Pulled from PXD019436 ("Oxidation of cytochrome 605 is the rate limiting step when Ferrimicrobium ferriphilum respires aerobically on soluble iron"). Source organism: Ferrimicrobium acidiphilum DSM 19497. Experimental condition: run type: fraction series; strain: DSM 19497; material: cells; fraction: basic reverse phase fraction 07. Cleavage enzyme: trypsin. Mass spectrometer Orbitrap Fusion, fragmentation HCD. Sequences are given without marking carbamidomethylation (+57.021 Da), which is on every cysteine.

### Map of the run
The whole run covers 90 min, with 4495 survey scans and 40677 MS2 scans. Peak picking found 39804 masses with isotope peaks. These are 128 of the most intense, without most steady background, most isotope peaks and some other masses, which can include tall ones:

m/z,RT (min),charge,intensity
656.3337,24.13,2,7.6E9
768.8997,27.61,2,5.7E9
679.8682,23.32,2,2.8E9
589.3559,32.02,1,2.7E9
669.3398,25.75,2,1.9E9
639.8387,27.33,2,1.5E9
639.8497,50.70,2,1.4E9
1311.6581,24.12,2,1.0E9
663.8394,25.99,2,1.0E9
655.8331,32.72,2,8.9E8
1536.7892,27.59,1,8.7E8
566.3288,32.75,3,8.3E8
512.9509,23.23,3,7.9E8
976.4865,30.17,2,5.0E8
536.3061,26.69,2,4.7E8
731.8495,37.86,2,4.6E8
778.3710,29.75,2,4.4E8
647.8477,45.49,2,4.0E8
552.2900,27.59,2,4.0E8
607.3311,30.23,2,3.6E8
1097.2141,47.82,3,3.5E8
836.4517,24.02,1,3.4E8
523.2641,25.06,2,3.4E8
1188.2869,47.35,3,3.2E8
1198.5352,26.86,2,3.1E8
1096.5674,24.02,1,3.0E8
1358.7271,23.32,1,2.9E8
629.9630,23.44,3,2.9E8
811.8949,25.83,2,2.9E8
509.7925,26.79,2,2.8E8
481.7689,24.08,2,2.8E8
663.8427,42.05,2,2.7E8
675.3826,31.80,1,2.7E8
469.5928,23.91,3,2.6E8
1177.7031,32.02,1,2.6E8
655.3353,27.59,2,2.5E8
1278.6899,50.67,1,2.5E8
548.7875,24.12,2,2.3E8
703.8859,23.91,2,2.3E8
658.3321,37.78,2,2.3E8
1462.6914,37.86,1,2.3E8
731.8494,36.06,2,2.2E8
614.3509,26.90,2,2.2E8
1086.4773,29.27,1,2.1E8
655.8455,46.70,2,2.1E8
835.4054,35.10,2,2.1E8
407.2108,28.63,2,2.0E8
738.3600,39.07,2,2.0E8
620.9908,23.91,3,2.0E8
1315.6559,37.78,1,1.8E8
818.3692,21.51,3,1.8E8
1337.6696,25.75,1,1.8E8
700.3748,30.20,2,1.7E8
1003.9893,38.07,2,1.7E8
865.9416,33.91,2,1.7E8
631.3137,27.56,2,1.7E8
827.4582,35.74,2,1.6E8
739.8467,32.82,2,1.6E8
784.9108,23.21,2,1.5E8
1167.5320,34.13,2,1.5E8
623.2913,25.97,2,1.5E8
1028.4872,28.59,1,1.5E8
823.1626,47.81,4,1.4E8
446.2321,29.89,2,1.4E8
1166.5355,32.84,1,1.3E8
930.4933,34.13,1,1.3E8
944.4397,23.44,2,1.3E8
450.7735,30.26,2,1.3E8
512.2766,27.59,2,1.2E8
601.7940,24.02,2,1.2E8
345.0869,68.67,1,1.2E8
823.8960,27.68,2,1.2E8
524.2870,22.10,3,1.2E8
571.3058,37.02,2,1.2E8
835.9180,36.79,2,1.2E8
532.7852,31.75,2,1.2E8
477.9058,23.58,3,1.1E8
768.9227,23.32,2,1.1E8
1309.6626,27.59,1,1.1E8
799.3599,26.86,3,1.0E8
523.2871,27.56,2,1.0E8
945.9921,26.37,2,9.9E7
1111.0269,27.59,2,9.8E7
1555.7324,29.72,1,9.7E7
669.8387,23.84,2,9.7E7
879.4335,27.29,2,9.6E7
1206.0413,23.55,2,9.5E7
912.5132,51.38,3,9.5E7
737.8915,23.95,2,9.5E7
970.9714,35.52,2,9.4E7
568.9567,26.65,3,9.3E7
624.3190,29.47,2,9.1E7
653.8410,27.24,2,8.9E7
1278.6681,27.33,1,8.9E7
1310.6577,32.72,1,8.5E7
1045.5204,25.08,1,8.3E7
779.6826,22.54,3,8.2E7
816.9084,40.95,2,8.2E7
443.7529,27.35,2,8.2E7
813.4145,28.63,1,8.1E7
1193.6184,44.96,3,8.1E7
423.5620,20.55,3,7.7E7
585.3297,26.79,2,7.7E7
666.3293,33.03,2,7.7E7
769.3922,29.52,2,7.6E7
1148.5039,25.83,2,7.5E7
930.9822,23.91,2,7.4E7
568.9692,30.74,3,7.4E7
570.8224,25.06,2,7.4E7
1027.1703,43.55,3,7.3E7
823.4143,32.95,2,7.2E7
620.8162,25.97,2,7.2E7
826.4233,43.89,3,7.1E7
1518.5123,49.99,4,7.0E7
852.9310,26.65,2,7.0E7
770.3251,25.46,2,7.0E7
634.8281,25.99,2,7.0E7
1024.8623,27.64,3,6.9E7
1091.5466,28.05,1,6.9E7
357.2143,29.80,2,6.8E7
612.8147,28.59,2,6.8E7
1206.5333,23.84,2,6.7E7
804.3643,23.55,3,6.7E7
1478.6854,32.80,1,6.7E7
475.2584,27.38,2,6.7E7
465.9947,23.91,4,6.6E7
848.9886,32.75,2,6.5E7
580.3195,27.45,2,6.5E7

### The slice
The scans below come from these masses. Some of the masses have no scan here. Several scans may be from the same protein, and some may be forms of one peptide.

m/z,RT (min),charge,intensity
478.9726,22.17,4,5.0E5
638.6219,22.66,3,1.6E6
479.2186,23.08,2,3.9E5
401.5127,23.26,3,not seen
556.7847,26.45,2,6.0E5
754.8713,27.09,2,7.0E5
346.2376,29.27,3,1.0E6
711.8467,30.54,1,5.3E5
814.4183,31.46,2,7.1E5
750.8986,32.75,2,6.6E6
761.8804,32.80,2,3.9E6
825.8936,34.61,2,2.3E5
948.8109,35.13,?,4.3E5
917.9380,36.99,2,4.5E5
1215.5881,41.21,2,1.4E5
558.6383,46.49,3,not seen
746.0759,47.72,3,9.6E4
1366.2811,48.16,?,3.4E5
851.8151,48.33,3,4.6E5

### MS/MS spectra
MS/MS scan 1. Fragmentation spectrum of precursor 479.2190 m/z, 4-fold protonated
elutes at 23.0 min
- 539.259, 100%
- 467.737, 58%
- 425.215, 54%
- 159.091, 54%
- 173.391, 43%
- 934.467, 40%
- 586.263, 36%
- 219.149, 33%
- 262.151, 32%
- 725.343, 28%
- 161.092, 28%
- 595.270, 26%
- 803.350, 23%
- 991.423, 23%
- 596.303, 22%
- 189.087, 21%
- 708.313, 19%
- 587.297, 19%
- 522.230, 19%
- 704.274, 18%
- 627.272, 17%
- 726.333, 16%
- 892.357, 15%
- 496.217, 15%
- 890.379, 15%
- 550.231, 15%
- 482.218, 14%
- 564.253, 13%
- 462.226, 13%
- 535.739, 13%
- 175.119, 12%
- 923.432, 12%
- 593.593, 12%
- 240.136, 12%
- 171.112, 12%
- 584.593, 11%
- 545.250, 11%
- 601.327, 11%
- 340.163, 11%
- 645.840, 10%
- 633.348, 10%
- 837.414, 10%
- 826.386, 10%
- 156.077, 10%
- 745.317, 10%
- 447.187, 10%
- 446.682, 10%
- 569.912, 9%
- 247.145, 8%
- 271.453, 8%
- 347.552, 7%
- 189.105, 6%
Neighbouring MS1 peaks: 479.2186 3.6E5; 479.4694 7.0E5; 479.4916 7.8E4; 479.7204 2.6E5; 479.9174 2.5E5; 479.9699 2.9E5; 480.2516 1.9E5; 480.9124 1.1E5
ID: TSADNQ[Deamidated]HHVPTWNYSR
ID confidence: 50%
Other possibilities: TSADN[Deamidated]QHHVPTWNYSR, 45%
Same sequence; the site is what is uncertain.
From: Protease synthase and sporulation protein PAI 2 (paiB, A0A0D8FRE6)
Peak annotations (top candidate): [(159.091, "imm(W)"), (161.092, "a2"), (175.119, "y1"), (189.087, "b2"), (262.151, "y2"), (425.215, "y3"), (446.682, "b8 2+"), (447.187, "b8 2+ M+1"), (462.226, "y7 2+"), (496.217, "b9 2+"), (522.230, "y4-NH3"), (535.739, "b10-H2O 2+"), (539.259, "y4"), (586.263, "b11-H2O 2+"), (595.270, "b11 2+"), (708.313, "y5-NH3"), (725.343, "y5"), (826.386, "y6"), (892.357, "b8"), (923.432, "y7"), (991.423, "b9")]

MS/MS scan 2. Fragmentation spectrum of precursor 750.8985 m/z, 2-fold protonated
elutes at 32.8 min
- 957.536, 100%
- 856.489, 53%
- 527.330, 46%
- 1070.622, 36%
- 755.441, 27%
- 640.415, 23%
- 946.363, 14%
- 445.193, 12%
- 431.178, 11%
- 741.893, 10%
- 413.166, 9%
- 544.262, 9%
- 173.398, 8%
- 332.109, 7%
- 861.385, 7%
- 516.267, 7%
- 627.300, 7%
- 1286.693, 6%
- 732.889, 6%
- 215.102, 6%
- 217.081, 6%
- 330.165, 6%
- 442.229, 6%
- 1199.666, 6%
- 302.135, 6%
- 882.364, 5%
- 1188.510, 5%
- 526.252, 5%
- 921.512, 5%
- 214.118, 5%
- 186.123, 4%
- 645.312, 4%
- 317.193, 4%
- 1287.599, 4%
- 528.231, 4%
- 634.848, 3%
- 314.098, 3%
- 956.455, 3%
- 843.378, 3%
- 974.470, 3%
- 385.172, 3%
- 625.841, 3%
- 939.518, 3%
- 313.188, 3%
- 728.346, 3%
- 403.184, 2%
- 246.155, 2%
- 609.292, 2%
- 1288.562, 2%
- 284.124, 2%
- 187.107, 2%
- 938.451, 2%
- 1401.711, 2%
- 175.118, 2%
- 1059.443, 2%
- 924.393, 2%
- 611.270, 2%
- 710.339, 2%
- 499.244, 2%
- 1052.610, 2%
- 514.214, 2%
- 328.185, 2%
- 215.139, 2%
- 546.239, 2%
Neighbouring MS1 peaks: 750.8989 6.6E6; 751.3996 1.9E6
ID: no reliable match

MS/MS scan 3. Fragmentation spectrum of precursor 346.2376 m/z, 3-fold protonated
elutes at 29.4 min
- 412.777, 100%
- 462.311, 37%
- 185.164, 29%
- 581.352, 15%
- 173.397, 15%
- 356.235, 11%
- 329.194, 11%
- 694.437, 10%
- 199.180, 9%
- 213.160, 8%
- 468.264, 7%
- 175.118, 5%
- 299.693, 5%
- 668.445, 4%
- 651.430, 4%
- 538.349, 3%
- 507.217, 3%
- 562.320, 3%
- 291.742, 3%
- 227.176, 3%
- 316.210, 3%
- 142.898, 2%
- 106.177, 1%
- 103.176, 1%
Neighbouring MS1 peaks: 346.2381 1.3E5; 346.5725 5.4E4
ID: LVLLIRPGR
ID confidence: 99%
From: Short chain dehydrogenase (FEAC_14400, A0A0D8FU45)
Peak annotations: [(175.118, "y1"), (185.164, "a2"), (199.180, "int LL-CO"), (213.160, "b2"), (227.176, "int LL"), (299.693, "y5 2+"), (329.194, "y3"), (356.235, "y6 2+"), (412.777, "y7 2+"), (462.311, "y8 2+"), (468.264, "y4-NH3"), (581.352, "y5-NH3"), (694.437, "y6-NH3")]

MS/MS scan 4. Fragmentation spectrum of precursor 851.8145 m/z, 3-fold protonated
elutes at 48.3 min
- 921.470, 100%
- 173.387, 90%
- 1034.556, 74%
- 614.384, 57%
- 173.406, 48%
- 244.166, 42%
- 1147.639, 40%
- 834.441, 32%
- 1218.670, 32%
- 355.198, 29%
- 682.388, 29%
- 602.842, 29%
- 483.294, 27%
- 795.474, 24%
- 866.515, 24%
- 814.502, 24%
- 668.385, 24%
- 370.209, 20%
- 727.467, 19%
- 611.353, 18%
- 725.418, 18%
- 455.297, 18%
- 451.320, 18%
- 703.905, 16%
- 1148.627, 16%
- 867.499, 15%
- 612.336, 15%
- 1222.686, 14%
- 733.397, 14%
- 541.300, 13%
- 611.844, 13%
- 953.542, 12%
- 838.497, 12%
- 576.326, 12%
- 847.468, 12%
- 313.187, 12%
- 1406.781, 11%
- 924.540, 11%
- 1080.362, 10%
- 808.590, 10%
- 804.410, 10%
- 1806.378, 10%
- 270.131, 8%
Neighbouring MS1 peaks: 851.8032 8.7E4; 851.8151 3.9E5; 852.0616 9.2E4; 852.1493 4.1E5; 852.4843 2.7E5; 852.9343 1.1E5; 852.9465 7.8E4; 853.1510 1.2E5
ID: ALQGIGAAIASPTALALISTNFVEPK
ID confidence: 99%
From: Putative MFS-type transporter EfpA (efpA, A0A0D8FYE8)
Peak annotations: [(244.166, "y2"), (313.187, "b3"), (355.198, "y3-H2O"), (370.209, "b4"), (455.297, "a5"), (483.294, "b5"), (611.353, "b7"), (682.388, "b8"), (733.397, "y6"), (795.474, "b9"), (834.441, "y7"), (866.515, "b10"), (921.470, "y8"), (953.542, "b11"), (1034.556, "y9"), (1147.639, "y10"), (1218.670, "y11"), (1222.686, "b14")]

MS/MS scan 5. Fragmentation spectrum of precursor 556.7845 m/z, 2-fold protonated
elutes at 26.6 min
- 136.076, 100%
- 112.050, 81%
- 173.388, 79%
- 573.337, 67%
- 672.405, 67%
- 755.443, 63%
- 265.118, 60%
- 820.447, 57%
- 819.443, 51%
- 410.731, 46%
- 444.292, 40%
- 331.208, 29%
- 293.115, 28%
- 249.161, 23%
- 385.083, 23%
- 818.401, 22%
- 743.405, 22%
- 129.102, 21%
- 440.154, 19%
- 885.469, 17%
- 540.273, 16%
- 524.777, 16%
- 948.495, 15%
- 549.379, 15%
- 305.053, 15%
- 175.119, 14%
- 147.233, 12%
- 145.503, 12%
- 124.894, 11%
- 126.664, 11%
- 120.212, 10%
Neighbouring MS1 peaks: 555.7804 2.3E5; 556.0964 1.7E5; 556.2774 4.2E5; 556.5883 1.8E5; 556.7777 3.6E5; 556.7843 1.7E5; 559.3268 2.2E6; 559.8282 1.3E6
ID: no reliable match

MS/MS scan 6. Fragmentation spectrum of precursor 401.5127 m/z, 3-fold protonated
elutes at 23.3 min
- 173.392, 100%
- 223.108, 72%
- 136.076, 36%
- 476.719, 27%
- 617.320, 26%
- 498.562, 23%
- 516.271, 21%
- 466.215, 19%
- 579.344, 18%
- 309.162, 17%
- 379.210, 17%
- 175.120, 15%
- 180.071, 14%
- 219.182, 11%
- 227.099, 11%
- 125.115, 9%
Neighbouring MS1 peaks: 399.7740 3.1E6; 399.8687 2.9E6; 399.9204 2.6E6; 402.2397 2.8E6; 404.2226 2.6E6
ID: SYDGYTHFGR
ID confidence: 99%
From: N-glycosyltransferase (FEAC_09540, A0A0D8FY92)
Peak annotations: [(136.076, "imm(Y)"), (175.120, "y1"), (223.108, "a2"), (309.162, "y5 2+"), (379.210, "y3"), (476.719, "y8 2+"), (516.271, "y4"), (617.320, "y5")]

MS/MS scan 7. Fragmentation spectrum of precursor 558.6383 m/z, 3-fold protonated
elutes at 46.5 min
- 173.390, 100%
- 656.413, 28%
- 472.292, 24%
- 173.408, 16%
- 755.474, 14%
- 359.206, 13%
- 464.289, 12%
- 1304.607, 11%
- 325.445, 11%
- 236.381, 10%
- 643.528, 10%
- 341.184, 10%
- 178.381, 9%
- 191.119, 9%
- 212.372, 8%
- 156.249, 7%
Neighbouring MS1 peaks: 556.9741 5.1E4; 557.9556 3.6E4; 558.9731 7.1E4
ID: AFASEGGLWVALLSPR
ID confidence: 90%
From: Phosphoserine aminotransferase (serC, A0A0D8FYL1)
Peak annotations: [(191.119, "a2"), (359.206, "y3"), (472.292, "y4"), (656.413, "y6"), (755.474, "y7")]

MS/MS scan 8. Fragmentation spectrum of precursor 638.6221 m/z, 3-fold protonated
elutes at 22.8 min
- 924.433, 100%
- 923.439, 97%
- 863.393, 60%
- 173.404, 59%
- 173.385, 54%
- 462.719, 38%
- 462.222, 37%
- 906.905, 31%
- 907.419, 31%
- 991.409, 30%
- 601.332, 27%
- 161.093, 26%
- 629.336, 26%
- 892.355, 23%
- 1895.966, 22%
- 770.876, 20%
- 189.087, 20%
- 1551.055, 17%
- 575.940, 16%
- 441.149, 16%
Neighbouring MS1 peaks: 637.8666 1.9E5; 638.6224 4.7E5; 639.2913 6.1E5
ID: TSADNQ[Deamidated]HHVPTWNYSR
ID confidence: 45%
Other possibilities: TSADN[Deamidated]QHHVPTWNYSR, 40%
Same sequence; the site is what is uncertain.
From: Protease synthase and sporulation protein PAI 2 (paiB, A0A0D8FRE6)
Peak annotations (top candidate): [(161.093, "a2"), (189.087, "b2"), (462.222, "y7 2+"), (863.393, "y14 2+"), (892.355, "b8"), (906.905, "y15 2+"), (923.439, "y7")]

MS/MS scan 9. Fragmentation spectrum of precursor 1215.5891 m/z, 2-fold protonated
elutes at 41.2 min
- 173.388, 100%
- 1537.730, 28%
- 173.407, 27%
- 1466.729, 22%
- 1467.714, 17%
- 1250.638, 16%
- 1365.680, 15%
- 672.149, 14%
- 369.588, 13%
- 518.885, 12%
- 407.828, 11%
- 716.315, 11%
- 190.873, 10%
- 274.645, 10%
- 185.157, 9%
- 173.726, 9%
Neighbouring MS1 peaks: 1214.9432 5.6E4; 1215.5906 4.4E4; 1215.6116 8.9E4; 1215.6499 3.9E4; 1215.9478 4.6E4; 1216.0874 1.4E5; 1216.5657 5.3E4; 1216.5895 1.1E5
ID: none found

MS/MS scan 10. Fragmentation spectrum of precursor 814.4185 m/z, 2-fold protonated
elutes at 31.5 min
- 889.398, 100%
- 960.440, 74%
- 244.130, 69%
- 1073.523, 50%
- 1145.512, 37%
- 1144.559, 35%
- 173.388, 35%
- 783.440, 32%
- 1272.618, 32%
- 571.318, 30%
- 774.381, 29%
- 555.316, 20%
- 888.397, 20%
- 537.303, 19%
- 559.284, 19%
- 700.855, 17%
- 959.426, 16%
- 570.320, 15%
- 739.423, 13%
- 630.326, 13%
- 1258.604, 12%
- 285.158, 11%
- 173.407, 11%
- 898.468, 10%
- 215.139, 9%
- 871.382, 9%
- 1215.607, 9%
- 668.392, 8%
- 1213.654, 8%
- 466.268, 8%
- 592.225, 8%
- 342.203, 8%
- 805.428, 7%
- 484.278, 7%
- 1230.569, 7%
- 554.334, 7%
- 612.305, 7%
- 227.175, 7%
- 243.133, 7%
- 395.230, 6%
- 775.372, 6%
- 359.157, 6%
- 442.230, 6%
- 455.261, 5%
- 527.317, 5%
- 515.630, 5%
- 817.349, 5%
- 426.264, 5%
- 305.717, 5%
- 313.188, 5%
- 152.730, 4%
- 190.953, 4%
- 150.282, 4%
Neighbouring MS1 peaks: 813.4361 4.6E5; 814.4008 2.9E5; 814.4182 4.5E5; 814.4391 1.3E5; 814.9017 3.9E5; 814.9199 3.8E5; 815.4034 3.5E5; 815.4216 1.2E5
ID: ELLGAALADGSAPSAQ[Deamidated]R
ID confidence: 90%
From: Mycothiol synthase (mshD3, A0A0D8FUG1)
Peak annotations: [(215.139, "a2"), (227.175, "int LL"), (243.133, "b2"), (313.188, "int LGAA"), (395.230, "b4-H2O"), (466.268, "b5-H2O"), (484.278, "b5"), (527.317, "a6"), (537.303, "b6-H2O"), (555.316, "b6"), (559.284, "y5"), (612.305, "y6-H2O"), (630.326, "y6"), (668.392, "b7"), (739.423, "b8"), (774.381, "y8"), (805.428, "precursor-H2O 2+"), (871.382, "y9-H2O"), (889.398, "y9"), (960.440, "y10"), (1073.523, "y11"), (1144.559, "y12"), (1215.607, "y13"), (1272.618, "y14")]

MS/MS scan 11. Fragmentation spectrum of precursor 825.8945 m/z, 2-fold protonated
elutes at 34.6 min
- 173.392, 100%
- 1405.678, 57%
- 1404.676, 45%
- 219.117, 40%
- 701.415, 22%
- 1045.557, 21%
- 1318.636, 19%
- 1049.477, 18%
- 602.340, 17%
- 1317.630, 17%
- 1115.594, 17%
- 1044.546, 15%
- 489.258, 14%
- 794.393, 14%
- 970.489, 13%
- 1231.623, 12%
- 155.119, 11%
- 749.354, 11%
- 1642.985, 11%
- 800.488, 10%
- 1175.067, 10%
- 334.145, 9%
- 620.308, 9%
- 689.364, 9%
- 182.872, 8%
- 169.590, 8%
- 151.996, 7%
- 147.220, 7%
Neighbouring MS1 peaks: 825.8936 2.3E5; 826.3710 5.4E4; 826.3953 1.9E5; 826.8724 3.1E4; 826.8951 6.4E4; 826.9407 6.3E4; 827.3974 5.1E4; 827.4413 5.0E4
ID: M[Oxidation]VSSDADEVVLQWR
ID confidence: 99%
From: N-glycosyltransferase (FEAC_09540, A0A0D8FY92)
Peak annotations: [(219.117, "a2"), (334.145, "b3"), (489.258, "y3"), (602.340, "y4"), (701.415, "y5"), (800.488, "y6"), (1044.546, "y8"), (1115.594, "y9"), (1317.630, "y11"), (1318.636, "y11 M+1"), (1404.676, "y12"), (1405.678, "y12 M+1")]

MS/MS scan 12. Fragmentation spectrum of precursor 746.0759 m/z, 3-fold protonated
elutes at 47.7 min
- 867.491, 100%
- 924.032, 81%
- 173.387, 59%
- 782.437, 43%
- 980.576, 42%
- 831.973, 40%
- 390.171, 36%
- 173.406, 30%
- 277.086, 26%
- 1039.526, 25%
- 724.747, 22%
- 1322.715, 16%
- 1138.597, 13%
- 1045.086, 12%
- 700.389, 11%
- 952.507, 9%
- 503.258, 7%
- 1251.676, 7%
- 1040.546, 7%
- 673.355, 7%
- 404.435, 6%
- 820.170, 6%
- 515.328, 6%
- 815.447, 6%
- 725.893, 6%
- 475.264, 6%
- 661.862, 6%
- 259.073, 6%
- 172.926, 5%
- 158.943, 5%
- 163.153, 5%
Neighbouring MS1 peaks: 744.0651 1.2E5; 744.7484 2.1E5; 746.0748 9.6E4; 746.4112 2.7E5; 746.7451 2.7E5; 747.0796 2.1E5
ID: M[Oxidation]ELLAVLQALVSHQGDLNIR
ID confidence: 99%
From: ribonuclease H (rnhA, A0A0D8FYI5)
Peak annotations: [(259.073, "b2-H2O"), (277.086, "b2"), (390.171, "b3"), (503.258, "b4"), (515.328, "y4"), (661.862, "y12 2+"), (673.355, "b6"), (724.747, "precursor-CH4SO 3+"), (725.893, "y13 2+"), (782.437, "y14 2+"), (815.447, "y7"), (831.973, "y15 2+"), (867.491, "y16 2+"), (924.032, "y17 2+"), (952.507, "y8"), (980.576, "y18 2+"), (1039.526, "y9"), (1045.086, "y19 2+"), (1138.597, "y10"), (1251.676, "y11"), (1322.715, "y12")]

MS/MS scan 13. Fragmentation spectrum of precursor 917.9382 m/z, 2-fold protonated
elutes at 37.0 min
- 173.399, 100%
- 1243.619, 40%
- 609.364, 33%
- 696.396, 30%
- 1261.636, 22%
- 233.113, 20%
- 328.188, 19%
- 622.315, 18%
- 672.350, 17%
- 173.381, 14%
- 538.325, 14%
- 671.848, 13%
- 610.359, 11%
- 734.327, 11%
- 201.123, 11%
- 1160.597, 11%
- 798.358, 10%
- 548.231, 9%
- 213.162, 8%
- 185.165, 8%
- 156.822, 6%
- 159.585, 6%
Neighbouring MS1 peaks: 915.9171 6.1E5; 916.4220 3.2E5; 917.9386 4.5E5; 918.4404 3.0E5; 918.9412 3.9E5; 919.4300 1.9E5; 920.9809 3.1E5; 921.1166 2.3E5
ID: no reliable match

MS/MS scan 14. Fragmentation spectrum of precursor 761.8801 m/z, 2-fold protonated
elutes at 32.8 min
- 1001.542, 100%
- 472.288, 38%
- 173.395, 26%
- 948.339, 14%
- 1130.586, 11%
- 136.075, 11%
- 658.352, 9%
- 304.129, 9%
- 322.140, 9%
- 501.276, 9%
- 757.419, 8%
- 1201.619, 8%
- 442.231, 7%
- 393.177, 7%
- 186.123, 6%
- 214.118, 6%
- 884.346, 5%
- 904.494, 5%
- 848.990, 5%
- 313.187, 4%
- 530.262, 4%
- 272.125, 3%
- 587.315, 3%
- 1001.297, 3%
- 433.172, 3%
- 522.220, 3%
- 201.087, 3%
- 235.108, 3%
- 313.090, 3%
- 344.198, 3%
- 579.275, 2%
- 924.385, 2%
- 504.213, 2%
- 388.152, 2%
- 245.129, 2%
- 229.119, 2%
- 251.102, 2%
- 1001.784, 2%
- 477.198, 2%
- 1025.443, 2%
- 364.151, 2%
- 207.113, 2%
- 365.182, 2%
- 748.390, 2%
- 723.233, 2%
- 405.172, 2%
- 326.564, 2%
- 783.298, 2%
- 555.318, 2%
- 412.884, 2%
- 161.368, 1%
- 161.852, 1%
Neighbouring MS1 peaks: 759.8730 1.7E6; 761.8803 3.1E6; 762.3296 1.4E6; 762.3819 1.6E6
ID: ASYAQ[Deamidated]PFVADPSLR
ID confidence: 99%
From: Phosphoserine aminotransferase (serC, A0A0D8FYL1)
Peak annotations: [(136.075, "imm(Y)"), (201.087, "int AQ[Deamidated]"), (207.113, "int YA-CO"), (235.108, "int YA"), (245.129, "int PF"), (251.102, "int SY"), (304.129, "b3-H2O"), (322.140, "b3"), (344.198, "int PFV"), (364.151, "int YAQ[Deamidated]"), (365.182, "a4"), (393.177, "b4"), (472.288, "y4"), (501.276, "y9 2+"), (504.213, "b5-H2O"), (522.220, "b5"), (530.262, "int PFVAD"), (587.315, "y5"), (658.352, "y6"), (757.419, "y7"), (904.494, "y8"), (1001.542, "y9"), (1130.586, "y10"), (1201.619, "y11")]

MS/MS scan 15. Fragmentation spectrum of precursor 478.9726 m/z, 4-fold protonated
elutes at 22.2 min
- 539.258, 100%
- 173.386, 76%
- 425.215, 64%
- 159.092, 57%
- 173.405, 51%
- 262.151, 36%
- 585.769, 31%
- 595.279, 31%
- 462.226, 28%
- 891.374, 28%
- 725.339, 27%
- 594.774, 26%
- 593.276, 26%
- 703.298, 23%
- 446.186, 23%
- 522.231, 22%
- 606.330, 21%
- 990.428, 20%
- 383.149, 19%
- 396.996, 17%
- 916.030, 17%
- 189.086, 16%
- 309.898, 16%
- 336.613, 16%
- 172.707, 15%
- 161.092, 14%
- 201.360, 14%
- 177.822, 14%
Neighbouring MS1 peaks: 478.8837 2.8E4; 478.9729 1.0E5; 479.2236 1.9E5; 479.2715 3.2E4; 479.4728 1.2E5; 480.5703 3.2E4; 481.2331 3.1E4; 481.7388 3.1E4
ID: TSADNQHHVPTWNYSR
ID confidence: 90%
From: Protease synthase and sporulation protein PAI 2 (paiB, A0A0D8FRE6)
Peak annotations: [(159.092, "imm(W)"), (161.092, "a2"), (189.086, "b2"), (262.151, "y2"), (425.215, "y3"), (446.186, "b8 2+"), (462.226, "y7 2+"), (522.231, "y4-NH3"), (539.258, "y4"), (585.769, "b11-H2O 2+"), (594.774, "b11 2+"), (595.279, "b11 2+ M+1"), (725.339, "y5"), (891.374, "b8"), (990.428, "b9")]

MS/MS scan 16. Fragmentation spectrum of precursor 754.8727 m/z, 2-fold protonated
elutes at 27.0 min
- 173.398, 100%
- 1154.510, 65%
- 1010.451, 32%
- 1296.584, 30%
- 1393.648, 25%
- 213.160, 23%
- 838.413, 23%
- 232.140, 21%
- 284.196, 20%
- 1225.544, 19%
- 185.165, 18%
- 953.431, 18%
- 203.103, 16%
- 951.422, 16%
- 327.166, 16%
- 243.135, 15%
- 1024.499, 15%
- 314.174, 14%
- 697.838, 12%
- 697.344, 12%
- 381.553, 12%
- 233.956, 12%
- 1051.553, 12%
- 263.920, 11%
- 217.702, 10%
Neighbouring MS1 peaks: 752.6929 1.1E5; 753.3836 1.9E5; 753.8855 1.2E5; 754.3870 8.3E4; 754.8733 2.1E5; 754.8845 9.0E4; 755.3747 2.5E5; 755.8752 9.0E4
ID: VLAAGSGN[Deamidated]GADYSLGR
ID confidence: 90%
From: GDP-mannose-dependent alpha-(1-2)-phosphatidylinositol mannosyltransferase (pimA2, A0A0D8FXF3)
Peak annotations: [(185.165, "a2"), (213.160, "b2"), (232.140, "y2"), (284.196, "b3"), (838.413, "y8"), (953.431, "y9"), (1010.451, "y10"), (1154.510, "y12"), (1225.544, "y13"), (1296.584, "y14")]

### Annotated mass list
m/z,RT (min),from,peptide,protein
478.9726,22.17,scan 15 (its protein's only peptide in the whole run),TSADNQHHVPTWNYSR,paiB (rests on one peptide)
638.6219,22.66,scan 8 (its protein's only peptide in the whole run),TSADNQ[Deamidated]HHVPTWNYSR (site uncertain),paiB (rests on one peptide)
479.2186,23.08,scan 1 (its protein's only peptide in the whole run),TSADNQ[Deamidated]HHVPTWNYSR (site uncertain),paiB (rests on one peptide)
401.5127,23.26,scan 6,SYDGYTHFGR,N-glycosyltransferase (A0A0D8FY92)
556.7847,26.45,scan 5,no label,-
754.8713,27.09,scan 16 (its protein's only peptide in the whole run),VLAAGSGN[Deamidated]GADYSLGR,pimA2 (rests on one peptide)
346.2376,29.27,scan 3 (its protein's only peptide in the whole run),LVLLIRPGR,Short chain dehydrogenase (A0A0D8FU45) (rests on one peptide)
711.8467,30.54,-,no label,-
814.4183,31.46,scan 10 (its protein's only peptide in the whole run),ELLGAALADGSAPSAQ[Deamidated]R,mshD3 (rests on one peptide)
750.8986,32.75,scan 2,no label,-
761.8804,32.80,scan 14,ASYAQ[Deamidated]PFVADPSLR,serC
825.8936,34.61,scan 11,M[Oxidation]VSSDADEVVLQWR,N-glycosyltransferase (A0A0D8FY92)
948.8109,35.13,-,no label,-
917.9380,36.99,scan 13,no label,-
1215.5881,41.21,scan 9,no label,-
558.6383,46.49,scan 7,AFASEGGLWVALLSPR,serC
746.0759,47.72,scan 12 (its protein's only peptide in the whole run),M[Oxidation]ELLAVLQALVSHQGDLNIR,rnhA (rests on one peptide)
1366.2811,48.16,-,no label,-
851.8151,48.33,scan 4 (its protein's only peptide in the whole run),ALQGIGAAIASPTALALISTNFVEPK,efpA (rests on one peptide)

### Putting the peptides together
- Scans 6 and 11: 2 peptides of N-glycosyltransferase (FEAC_09540, A0A0D8FY92). These scans cover residues 14-23 and 249-262 of its 1240 residues.
- Scans 7 and 14: 2 peptides of Phosphoserine aminotransferase (serC, A0A0D8FYL1). These scans cover residues 198-213 and 292-305 of its 373 residues.